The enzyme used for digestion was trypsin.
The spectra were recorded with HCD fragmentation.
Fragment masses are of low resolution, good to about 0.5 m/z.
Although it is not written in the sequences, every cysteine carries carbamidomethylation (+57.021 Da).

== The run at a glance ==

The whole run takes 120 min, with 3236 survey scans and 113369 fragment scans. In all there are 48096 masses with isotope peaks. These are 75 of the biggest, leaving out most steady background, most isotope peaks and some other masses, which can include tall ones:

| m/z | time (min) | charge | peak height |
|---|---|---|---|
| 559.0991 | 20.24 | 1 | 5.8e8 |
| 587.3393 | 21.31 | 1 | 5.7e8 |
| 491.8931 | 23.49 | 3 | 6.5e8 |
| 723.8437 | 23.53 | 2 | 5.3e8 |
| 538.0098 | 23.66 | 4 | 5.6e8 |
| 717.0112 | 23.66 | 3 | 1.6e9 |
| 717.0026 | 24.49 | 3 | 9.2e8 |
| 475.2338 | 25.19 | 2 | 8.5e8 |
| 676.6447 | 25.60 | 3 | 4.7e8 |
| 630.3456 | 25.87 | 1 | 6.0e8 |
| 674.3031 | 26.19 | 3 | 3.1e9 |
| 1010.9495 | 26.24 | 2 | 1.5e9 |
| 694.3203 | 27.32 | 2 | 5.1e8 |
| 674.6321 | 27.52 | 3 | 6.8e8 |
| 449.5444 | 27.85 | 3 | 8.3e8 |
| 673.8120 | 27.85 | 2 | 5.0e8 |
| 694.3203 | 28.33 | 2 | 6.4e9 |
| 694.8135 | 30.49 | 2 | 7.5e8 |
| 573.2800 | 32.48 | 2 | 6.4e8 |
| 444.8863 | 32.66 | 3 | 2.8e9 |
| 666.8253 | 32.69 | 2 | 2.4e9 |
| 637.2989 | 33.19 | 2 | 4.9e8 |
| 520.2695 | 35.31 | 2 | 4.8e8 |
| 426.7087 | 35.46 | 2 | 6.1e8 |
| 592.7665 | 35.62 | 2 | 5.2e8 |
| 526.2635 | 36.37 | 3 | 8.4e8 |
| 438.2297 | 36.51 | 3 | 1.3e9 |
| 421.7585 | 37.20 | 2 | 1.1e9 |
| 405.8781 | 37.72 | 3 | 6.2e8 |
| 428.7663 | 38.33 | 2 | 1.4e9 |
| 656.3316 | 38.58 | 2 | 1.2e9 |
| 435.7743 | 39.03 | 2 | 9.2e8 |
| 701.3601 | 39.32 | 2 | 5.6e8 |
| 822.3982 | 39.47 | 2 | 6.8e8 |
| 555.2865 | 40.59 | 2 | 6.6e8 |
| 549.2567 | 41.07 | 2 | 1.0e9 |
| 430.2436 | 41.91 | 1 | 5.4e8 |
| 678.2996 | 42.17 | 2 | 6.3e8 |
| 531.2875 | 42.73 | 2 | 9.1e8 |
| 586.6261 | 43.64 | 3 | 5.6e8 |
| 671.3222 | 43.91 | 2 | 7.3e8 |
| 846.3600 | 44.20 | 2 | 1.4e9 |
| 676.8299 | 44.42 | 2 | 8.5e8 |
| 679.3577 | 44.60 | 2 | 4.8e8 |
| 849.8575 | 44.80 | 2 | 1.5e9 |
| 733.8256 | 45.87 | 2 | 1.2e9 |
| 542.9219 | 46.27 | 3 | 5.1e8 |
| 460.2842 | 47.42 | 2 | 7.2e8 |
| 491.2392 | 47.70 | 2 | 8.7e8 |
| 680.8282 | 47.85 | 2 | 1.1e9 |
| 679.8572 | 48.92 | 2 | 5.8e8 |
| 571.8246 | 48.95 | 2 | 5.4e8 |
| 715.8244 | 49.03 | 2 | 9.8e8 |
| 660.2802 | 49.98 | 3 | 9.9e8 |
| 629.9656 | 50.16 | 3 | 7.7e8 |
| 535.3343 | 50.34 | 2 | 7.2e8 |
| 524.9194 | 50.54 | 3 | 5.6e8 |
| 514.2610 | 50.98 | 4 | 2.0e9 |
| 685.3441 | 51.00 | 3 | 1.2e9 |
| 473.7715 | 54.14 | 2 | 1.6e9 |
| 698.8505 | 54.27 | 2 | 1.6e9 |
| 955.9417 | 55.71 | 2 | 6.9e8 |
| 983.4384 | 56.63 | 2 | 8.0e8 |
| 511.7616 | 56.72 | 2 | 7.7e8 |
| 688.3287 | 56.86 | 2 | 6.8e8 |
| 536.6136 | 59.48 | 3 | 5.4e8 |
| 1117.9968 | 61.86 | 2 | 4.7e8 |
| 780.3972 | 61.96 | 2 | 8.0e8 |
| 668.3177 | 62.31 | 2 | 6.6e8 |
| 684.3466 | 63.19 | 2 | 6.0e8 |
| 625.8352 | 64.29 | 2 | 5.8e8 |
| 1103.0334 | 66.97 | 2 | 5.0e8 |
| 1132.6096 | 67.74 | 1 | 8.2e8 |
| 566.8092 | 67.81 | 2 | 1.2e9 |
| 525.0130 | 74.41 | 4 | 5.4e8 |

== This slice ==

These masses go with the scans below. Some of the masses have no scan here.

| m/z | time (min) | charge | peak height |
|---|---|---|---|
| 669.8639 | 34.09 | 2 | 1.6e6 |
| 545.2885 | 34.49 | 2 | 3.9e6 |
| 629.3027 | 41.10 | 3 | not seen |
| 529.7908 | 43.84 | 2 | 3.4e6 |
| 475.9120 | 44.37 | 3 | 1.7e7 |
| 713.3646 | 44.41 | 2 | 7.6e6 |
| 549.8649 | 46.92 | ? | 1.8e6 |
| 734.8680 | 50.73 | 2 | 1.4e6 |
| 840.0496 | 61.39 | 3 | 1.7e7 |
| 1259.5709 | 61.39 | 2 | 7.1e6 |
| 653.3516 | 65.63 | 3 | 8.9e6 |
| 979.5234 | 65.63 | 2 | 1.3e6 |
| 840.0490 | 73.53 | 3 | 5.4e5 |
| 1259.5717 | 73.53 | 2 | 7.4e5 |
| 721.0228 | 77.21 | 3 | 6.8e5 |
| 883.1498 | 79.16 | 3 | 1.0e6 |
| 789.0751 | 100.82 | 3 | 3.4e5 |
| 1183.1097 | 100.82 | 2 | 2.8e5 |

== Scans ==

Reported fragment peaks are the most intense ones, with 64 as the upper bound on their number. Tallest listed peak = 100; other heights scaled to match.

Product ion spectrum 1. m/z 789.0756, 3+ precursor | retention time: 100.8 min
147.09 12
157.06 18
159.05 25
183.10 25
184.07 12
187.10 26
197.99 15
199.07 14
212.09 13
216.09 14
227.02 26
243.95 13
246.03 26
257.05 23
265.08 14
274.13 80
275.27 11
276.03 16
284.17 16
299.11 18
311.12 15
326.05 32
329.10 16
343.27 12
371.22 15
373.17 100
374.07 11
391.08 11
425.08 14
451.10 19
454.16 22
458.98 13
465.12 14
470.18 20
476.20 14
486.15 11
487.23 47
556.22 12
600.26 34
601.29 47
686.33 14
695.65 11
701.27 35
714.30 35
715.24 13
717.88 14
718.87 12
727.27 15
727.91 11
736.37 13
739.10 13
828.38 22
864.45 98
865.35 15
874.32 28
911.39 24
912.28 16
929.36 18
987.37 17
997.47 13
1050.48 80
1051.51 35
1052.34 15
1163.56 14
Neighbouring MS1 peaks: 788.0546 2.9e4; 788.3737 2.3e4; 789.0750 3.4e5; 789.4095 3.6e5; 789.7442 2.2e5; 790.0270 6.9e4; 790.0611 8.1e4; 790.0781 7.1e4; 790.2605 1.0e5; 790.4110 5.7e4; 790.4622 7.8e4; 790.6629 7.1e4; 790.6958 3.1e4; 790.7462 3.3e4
Candidate: LCPLDQFLNTISVYTLNPEK (99%)
Fragment ions: y1 (147.09) | y2 (276.03) | y3 (373.17) | y3²⁺ (187.10) | y4 (487.23) | y5 (600.26) | y6 (701.27) | y7 (864.45) | y9 (1050.48) | y10 (1163.56) | b2 (274.13) | b3 (371.22) | b6 (727.27) | b7 (874.32) | b8 (987.37) | y4-NH3 (470.18) | a2 (246.03) | y3 M+1 (374.07) | y7 M+1 (865.35) | y9 M+1 (1051.51)

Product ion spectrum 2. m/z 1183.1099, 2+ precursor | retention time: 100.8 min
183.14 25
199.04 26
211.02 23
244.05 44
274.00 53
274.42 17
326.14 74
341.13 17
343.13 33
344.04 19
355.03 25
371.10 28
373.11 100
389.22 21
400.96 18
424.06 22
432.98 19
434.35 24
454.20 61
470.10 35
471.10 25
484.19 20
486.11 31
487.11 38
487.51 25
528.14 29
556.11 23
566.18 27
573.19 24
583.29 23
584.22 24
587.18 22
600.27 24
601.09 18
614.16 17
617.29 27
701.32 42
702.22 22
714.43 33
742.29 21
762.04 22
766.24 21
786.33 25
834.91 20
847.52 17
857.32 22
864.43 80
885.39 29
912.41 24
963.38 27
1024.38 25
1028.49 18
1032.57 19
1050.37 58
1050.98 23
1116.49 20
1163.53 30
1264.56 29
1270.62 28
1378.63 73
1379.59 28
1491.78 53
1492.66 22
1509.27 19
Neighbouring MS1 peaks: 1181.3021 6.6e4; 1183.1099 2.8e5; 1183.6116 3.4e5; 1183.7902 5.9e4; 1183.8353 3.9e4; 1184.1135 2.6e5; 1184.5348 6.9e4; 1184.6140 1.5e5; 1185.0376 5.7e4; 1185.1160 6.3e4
Same neutral mass as scan 1, in a different charge state and at about the same time. Shared peaks include scan 1's b3, y3, y4, y5, y6, y7, y9 and y10.
Candidate: LCPLDQFLNTISVYTLNPEK (99%)
Fragment ions: y3 (373.11) | y4 (487.11) | y5 (600.27) | y6 (701.32) | y7 (864.43) | y8 (963.38) | y9 (1050.37) | y10 (1163.53) | y11 (1264.56) | y12 (1378.63) | y13 (1491.78) | b2 (274.00) | b3 (371.10) | b4 (484.19) | y4-NH3 (470.10) | y5-NH3 (583.29) | b7-NH3 (857.32) | a3 (343.13) | y6 M+1 (702.22) | y12 M+1 (1379.59) | y13 M+1 (1492.66)

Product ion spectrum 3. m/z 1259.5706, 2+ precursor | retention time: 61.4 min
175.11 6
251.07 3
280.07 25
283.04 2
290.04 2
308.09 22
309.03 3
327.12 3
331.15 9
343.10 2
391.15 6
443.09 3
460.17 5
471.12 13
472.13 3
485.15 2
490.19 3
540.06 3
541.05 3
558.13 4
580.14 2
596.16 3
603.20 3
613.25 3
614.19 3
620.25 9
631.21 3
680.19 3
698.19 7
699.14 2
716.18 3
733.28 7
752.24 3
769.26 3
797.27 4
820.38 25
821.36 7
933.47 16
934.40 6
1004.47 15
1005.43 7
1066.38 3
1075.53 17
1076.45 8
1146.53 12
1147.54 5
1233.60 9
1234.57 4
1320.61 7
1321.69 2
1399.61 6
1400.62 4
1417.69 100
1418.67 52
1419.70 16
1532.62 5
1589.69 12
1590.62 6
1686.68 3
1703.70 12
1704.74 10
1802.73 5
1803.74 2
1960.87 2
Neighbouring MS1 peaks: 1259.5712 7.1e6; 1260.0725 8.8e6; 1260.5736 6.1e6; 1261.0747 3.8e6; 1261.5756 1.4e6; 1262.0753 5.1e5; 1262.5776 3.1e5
Candidate: CFYSGTVNGDPSSAAALSLCEGVR (99%)
Fragment ions: y1 (175.11) | y3 (331.15) | y4 (460.17) | y5 (620.25) | y6 (733.28) | y7 (820.38) | y8 (933.47) | y9 (1004.47) | y10 (1075.53) | y11 (1146.53) | y12 (1233.60) | y13 (1320.61) | y14 (1417.69) | y15 (1532.62) | y16 (1589.69) | y17 (1703.70) | y18 (1802.73) | y20 (1960.87) | b2 (308.09) | b3 (471.12) | b4 (558.13) | b6 (716.18) | y5-NH3 (603.20) | y14-H2O (1399.61) | y17-NH3 (1686.68) | b2-H2O (290.04) | b4-H2O (540.06) | b6-H2O (698.19) | b7-H2O (797.27) | a2 (280.07) | b3 M+1 (472.13) | b6-H2O M+1 (699.14) | y7 M+1 (821.36) | y8 M+1 (934.40) | y9 M+1 (1005.43) | y10 M+1 (1076.45) | y11 M+1 (1147.54) | y12 M+1 (1234.57) | y13 M+1 (1321.69) | y14 M+1 (1418.67) | y16 M+1 (1590.62) | y17 M+1 (1704.74) | y18 M+1 (1803.74)

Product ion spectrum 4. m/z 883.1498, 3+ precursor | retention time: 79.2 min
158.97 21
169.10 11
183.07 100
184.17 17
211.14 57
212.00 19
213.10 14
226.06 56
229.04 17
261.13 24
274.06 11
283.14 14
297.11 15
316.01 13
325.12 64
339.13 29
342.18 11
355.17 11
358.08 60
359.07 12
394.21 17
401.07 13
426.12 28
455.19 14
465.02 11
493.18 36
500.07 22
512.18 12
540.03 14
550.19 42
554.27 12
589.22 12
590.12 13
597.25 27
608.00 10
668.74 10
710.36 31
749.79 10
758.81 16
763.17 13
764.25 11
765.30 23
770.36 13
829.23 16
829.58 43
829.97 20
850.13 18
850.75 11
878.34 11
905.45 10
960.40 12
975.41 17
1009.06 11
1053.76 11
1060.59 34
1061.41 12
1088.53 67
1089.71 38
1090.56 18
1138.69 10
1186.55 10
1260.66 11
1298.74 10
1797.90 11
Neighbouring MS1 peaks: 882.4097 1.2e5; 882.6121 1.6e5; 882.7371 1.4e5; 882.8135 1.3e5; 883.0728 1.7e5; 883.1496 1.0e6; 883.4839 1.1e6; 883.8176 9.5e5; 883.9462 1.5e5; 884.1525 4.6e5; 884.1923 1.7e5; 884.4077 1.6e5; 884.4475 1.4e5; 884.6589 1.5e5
Candidate: KGGPPLPQEAIPLQEELPAPQVPIE (90%)
Fragment ions: y2 (261.13) | y3 (358.08) | b6 (550.19) | b10 (975.41) | b11 (1088.53) | b13 (1298.74) | b17 (1797.90) | b2-NH3 (169.10) | b3-NH3 (226.06) | y3 M+1 (359.07) | b11 M+1 (1089.71)

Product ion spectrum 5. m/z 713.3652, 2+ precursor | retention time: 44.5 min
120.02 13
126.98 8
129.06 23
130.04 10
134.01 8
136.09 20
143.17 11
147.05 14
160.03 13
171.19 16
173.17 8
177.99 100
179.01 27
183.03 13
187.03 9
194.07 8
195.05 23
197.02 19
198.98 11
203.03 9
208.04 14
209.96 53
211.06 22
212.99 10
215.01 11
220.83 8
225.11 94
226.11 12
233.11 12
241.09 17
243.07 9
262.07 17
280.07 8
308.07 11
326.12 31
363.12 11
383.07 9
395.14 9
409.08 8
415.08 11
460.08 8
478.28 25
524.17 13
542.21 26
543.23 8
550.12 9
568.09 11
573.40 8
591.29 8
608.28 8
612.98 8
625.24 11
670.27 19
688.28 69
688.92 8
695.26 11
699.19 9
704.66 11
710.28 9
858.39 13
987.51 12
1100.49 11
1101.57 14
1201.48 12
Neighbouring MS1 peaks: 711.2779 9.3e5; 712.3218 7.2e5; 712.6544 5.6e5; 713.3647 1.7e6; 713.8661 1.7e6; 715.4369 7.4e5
Candidate: SHTLEGLPLDTDK (99%)
Fragment ions: y1 (147.05) | y2 (262.07) | y3 (363.12) | y4 (478.28) | y5 (591.29) | y6 (688.28) | y8 (858.39) | y9 (987.51) | y10 (1100.49) | y11 (1201.48) | b2 (225.11) | b3 (326.12) | b5 (568.09) | b6 (625.24) | y1-H2O (129.06) | y4-H2O (460.08) | b3-H2O (308.07) | b5-H2O (550.12) | b6-NH3 (608.28) | b8-H2O²⁺ (409.08) | a2 (197.02) | a7 (710.28) | y6-H2O or y12²⁺ (670.27)

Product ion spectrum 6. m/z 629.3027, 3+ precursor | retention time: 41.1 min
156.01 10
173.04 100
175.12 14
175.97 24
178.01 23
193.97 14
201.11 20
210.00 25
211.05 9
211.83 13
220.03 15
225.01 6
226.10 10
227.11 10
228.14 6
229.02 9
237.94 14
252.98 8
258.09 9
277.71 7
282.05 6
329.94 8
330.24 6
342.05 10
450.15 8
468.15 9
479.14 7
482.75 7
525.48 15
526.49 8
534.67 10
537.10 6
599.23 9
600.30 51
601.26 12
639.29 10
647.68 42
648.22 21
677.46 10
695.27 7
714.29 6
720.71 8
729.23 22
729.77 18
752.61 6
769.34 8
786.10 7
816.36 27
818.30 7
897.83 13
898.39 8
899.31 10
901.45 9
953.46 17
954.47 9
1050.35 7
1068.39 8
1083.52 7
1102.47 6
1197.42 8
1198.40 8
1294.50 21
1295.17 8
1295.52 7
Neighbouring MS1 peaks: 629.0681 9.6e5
Candidate: SIEVYPEDHSEPQSLR (99%)
Fragment ions: y1 (175.12) | y5 (600.30) | y7 (816.36) | y8 (953.46) | y9 (1068.39) | y9²⁺ (534.67) | y10 (1197.42) | y10²⁺ (599.23) | y11 (1294.50) | y11²⁺ (647.68) | y12²⁺ (729.77) | b2 (201.11) | b3 (330.24) | b7 (818.30) | a2 (173.04) | y11-NH3²⁺ or y11-H2O²⁺ (639.29) | y5 M+1 (601.26) | y8 M+1 (954.47)

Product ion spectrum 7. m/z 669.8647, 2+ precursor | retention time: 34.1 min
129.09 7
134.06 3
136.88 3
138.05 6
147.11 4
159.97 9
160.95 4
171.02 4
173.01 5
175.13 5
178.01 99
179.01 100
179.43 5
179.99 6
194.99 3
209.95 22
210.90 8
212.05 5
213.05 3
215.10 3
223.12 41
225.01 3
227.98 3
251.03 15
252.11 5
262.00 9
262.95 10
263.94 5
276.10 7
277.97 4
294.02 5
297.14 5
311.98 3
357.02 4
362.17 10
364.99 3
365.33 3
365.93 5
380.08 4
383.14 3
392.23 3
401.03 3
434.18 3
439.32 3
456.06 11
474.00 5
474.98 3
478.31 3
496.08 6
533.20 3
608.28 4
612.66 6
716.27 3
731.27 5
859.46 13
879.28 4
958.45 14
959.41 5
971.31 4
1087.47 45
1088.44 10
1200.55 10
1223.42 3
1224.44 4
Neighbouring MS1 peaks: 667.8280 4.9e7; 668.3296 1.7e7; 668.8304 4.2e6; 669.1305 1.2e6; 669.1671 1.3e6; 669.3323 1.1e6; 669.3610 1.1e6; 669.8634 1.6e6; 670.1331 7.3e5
Candidate: HIEVQVVQETR with an M+1 precursor (99%)
Fragment ions: y1 (175.13) | y2 (276.10) | y4 (533.20) | y6 (731.27) | y7 (859.46) | y8 (958.45) | y9 (1087.47) | y10 (1200.55) | b2 (251.03) | b3 (380.08) | b3-H2O (362.17) | a2 (223.12) | y8 M+1 (959.41) | y9 M+1 (1088.44)

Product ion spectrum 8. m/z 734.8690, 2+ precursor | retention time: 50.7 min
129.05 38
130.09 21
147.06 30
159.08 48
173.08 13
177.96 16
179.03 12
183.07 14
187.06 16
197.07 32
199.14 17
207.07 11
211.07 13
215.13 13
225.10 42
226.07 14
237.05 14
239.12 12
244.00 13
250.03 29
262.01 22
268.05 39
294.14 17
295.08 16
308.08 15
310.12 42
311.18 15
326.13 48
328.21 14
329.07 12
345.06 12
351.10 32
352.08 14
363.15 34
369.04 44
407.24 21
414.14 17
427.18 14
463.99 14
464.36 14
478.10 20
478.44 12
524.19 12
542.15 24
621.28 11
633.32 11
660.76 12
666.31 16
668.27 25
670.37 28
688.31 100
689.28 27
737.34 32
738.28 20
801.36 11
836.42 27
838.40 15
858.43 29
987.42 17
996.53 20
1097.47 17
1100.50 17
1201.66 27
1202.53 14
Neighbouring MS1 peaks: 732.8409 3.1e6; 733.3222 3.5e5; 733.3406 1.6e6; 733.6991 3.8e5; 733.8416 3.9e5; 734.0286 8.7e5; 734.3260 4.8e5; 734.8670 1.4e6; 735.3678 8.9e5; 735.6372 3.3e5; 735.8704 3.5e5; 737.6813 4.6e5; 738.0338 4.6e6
Compared with scan 5, this peptide measures about 43.01 Da heavier. Shared peaks include that scan's y2, y3, y4, y6, y8, y9, y10 and y11. Shifted by that mass: scan 5's b2 to 268.05, b3 to 369.04, b6 to 668.27.
Candidate: (+43.01)-SHTLEGLPLDTDK (85%)
Fragment ions: y1 (147.06) | y2 (262.01) | y3 (363.15) | y4 (478.10) | y6 (688.31) | y7 (801.36) | y8 (858.43) | y9 (987.42) | y10 (1100.50) | y11 (1201.66) | b2 (268.05) | b3 (369.04) | b6 (668.27) | y1-H2O (129.05) | b2-H2O (250.03) | b3-H2O (351.10) | y6 M+1 (689.28) | y11 M+1 (1202.53)

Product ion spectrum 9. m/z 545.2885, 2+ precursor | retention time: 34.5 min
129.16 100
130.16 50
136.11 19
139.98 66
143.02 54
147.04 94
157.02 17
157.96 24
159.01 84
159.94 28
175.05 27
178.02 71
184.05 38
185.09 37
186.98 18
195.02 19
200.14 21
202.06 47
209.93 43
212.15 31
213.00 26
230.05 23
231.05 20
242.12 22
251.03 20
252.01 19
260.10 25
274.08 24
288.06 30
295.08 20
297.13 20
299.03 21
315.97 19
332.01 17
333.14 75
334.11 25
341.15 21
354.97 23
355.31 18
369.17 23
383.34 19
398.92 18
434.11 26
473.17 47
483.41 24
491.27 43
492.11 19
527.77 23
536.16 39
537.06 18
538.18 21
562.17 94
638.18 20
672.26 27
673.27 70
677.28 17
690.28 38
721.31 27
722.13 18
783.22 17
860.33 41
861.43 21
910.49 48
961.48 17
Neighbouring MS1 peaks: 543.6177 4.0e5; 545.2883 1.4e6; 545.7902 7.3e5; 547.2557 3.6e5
Candidate: QTGLQAGTWK (99%)
Fragment ions: y1 (147.04) | y2 (333.14) | y3 (434.11) | y4 (491.27) | y5 (562.17) | y6 (690.28) | y8 (860.33) | y9 (961.48) | b2 (230.05) | y6-H2O (672.26) | b7-H2O (638.18) | a2 (202.06) | parent-H2O²⁺ (536.16) | imm W (159.01) | y8 M+1 (861.43)

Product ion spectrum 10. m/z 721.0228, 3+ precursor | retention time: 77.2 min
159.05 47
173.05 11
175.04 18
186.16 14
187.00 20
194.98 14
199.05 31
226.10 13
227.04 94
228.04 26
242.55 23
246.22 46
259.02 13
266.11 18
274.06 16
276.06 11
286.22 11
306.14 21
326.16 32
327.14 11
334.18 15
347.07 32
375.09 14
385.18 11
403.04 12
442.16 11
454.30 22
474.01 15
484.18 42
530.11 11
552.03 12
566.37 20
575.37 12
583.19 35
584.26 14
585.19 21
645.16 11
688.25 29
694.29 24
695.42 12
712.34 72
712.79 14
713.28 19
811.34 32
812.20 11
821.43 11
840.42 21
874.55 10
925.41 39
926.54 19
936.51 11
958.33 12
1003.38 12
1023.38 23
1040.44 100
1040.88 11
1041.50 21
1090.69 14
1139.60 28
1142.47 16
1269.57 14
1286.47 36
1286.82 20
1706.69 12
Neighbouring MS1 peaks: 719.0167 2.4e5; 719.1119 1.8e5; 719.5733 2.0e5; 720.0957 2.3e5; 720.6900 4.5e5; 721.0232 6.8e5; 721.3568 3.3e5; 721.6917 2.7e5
Candidate: PEVQFSWFVDDVEVHTAR (90%)
Fragment ions: y1 (175.04) | y2 (246.22) | y3 (347.07) | y4 (484.18) | y4²⁺ (242.55) | y5 (583.19) | y6 (712.34) | y7 (811.34) | b2 (227.04) | b3 (326.16) | b4 (454.30) | b6 (688.25) | b16²⁺ (958.33) | y6-H2O (694.29) | y11-H2O (1269.57) | b8-H2O (1003.38) | a2 (199.05) | imm W (159.05) | y6-H2O M+1 (695.42) | y7 M+1 (812.20)

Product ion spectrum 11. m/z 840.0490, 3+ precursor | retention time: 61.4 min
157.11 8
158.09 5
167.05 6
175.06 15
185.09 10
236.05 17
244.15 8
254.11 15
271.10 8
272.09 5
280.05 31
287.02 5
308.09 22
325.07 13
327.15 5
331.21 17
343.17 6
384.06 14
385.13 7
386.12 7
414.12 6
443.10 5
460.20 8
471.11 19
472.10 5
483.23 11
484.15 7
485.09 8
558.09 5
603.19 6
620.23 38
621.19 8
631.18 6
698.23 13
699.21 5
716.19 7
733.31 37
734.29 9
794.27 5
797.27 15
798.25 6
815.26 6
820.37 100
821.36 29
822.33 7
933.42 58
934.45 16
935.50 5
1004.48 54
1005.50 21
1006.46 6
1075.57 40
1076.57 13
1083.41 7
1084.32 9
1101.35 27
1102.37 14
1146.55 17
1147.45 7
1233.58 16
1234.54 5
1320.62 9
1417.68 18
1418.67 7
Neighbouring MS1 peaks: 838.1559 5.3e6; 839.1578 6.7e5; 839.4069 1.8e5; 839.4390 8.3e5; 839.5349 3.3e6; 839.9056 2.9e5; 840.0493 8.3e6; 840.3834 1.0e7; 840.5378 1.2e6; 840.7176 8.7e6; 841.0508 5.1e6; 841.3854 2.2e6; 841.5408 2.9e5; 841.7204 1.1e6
Same neutral mass as scan 3, in a different charge state and at about the same time. The peaks in common include that scan's y7, y8, y9, y10, y11, y12, y13 and y14.
Candidate: CFYSGTVNGDPSSAAALSLCEGVR (99%)
Fragment ions: y1 (175.06) | y3 (331.21) | y4 (460.20) | y5 (620.23) | y6 (733.31) | y7 (820.37) | y8 (933.42) | y9 (1004.48) | y10 (1075.57) | y11 (1146.55) | y12 (1233.58) | y13 (1320.62) | y14 (1417.68) | b2 (308.09) | b3 (471.11) | b3²⁺ (236.05) | b4 (558.09) | b6 (716.19) | b7 (815.26) | b10 (1101.35) | y1-H2O (157.11) | y5-NH3 (603.19) | b6-H2O (698.23) | b7-H2O (797.27) | b10-H2O (1083.41) | b10-NH3 (1084.32) | a2 (280.05) | b3 M+1 (472.10) | y5 M+1 (621.19) | b6-H2O M+1 (699.21) | y6 M+1 (734.29) | b7-H2O M+1 (798.25) | y7 M+1 (821.36) | y8 M+1 (934.45) | y9 M+1 (1005.50) | y10 M+1 (1076.57) | b10 M+1 (1102.37) | y11 M+1 (1147.45) | y12 M+1 (1234.54) | y14 M+1 (1418.67)

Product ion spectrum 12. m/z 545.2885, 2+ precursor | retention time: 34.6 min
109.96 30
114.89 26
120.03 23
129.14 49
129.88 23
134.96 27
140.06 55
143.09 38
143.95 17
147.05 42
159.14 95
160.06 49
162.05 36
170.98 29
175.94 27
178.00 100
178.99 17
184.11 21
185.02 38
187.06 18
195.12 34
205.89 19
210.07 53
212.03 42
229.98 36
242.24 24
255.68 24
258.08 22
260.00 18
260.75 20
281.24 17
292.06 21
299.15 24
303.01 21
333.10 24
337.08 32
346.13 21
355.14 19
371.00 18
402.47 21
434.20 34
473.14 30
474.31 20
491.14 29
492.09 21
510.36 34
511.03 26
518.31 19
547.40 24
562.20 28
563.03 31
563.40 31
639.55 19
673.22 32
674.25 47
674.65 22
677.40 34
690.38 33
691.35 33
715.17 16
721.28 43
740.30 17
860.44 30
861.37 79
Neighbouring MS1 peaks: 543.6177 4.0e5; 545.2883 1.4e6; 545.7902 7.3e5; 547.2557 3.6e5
Same precursor as scan 9 and at about the same time. The peaks in common include that scan's b2, y1, y2, y3, y4, y5, y6 and y8.
Candidate: QTGLQAGTWK (99%)
Fragment ions: y1 (147.05) | y2 (333.10) | y3 (434.20) | y4 (491.14) | y5 (562.20) | y6 (690.38) | y7²⁺ (402.47) | y8 (860.44) | b2 (229.98) | y1-H2O (129.14) | b2-H2O (212.03) | b8-NH3 (740.30) | imm W (159.14)

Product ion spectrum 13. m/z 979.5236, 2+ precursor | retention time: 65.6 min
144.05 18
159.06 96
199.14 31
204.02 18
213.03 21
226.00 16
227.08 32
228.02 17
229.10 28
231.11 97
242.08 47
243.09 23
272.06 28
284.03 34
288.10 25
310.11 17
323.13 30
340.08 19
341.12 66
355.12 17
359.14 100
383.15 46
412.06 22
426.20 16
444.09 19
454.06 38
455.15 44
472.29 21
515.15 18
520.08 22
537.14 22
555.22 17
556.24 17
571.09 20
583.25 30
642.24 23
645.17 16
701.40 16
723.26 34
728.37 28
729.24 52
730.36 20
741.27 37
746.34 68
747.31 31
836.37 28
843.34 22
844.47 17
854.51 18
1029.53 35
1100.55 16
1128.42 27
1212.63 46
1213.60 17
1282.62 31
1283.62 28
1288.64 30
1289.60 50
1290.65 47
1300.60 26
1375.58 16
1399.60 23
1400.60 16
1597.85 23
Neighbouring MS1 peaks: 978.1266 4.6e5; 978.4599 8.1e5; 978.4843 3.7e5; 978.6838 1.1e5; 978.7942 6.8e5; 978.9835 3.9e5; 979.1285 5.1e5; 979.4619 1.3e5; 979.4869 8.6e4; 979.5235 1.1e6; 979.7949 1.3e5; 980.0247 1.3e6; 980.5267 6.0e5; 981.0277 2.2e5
Candidate: LLNNKYPDAVATWLKPD (99%)
Fragment ions: y2 (231.11) | y3 (359.14) | y4 (472.29) | y11 (1212.63) | y12 (1375.58) | b2 (227.08) | b3 (341.12) | b4 (455.15) | b5 (583.25) | b6 (746.34) | b7 (843.34) | b9 (1029.53) | b9²⁺ (515.15) | b10 (1128.42) | b12 (1300.60) | y2-H2O (213.03) | b3-H2O (323.13) | b6-H2O (728.37) | b6-NH3 (729.24) | b12-H2O (1282.62) | a2 (199.14) | a5 (555.22) | a10 (1100.55) | imm W (159.06) | b6-NH3 M+1 (730.36) | b6 M+1 (747.31) | y11 M+1 (1213.60)

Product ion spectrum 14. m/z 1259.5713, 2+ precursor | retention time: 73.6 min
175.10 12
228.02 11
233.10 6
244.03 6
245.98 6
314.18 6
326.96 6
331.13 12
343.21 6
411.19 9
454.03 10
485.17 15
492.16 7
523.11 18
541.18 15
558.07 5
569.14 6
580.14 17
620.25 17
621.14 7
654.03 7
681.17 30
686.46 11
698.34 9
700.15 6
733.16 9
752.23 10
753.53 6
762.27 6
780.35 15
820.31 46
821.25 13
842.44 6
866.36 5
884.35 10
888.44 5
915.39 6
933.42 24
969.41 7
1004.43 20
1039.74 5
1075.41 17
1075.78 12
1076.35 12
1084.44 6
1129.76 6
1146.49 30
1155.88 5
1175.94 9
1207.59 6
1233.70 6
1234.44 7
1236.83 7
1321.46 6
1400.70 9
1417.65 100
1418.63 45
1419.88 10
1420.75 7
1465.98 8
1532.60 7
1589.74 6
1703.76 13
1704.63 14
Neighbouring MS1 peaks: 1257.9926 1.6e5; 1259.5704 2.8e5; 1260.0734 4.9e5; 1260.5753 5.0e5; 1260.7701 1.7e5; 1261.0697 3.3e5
Same precursor as scan 3, but 12 min later. Shared peaks include that scan's y9, y10, y11, y12, y14, y15, y16 and y17.
Candidate: CFYSGTVNGDPSSAAALSLCEGVR (99%)
Fragment ions: y1 (175.10) | y3 (331.13) | y5 (620.25) | y6 (733.16) | y7 (820.31) | y8 (933.42) | y9 (1004.43) | y10 (1075.41) | y11 (1146.49) | y12 (1233.70) | y14 (1417.65) | y15 (1532.60) | y16 (1589.74) | y17 (1703.76) | b4 (558.07) | y3-NH3 (314.18) | y8-H2O (915.39) | y14-NH3 (1400.70) | b3-NH3 (454.03) | b6-H2O (698.34) | b9-NH3 (969.41) | b10-NH3 (1084.44) | y5 M+1 (621.14) | y7 M+1 (821.25) | y14 M+1 (1418.63) | y17 M+1 (1704.63)

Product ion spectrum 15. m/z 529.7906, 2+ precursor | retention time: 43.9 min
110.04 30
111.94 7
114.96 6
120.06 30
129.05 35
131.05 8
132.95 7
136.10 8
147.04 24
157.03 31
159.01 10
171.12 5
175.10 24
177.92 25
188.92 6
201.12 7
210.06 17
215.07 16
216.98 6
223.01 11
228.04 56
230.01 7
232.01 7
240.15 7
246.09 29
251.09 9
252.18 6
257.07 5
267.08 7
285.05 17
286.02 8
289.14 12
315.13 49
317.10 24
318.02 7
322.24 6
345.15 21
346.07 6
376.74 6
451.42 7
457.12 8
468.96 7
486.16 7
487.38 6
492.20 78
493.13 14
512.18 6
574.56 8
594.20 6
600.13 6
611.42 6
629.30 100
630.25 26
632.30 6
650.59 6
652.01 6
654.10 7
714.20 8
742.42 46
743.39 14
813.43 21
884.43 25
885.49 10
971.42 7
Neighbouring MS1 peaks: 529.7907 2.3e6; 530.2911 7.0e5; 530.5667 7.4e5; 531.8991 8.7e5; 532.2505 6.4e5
Candidate: SSAALHFLGR (99%)
Fragment ions: y2 (232.01) | y3 (345.15) | y4 (492.20) | y5 (629.30) | y5²⁺ (315.13) | y6 (742.42) | y7 (813.43) | y9 (971.42) | b3 (246.09) | b4 (317.10) | b7 (714.20) | y2-NH3 (215.07) | b3-H2O (228.04) | a2 (147.04) | a4 (289.14) | b2-H2O or y1-H2O (157.03) | y1 or b2 (175.10) | y8 or b9 (884.43) | imm H (110.04) | imm F (120.06) | y4 M+1 (493.13) | y5 M+1 (630.25) | y6 M+1 (743.39)

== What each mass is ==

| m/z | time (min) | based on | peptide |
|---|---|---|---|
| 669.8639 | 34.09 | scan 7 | HIEVQVVQETR with an M+1 precursor |
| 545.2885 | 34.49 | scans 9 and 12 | QTGLQAGTWK |
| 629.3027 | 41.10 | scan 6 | SIEVYPEDHSEPQSLR |
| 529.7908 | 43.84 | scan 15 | SSAALHFLGR |
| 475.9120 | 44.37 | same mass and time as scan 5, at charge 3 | SHTLEGLPLDTDK |
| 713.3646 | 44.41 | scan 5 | SHTLEGLPLDTDK |
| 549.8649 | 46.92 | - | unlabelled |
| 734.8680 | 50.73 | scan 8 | (+43.01)-SHTLEGLPLDTDK |
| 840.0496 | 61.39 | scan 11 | CFYSGTVNGDPSSAAALSLCEGVR |
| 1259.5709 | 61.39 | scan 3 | CFYSGTVNGDPSSAAALSLCEGVR |
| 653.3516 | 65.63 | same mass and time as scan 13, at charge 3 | LLNNKYPDAVATWLKPD |
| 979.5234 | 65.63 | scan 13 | LLNNKYPDAVATWLKPD |
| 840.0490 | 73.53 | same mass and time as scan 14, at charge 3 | CFYSGTVNGDPSSAAALSLCEGVR |
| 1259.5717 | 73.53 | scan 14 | CFYSGTVNGDPSSAAALSLCEGVR |
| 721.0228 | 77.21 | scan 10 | PEVQFSWFVDDVEVHTAR |
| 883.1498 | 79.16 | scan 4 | KGGPPLPQEAIPLQEELPAPQVPIE |
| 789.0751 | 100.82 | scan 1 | LCPLDQFLNTISVYTLNPEK |
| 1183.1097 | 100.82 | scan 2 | LCPLDQFLNTISVYTLNPEK |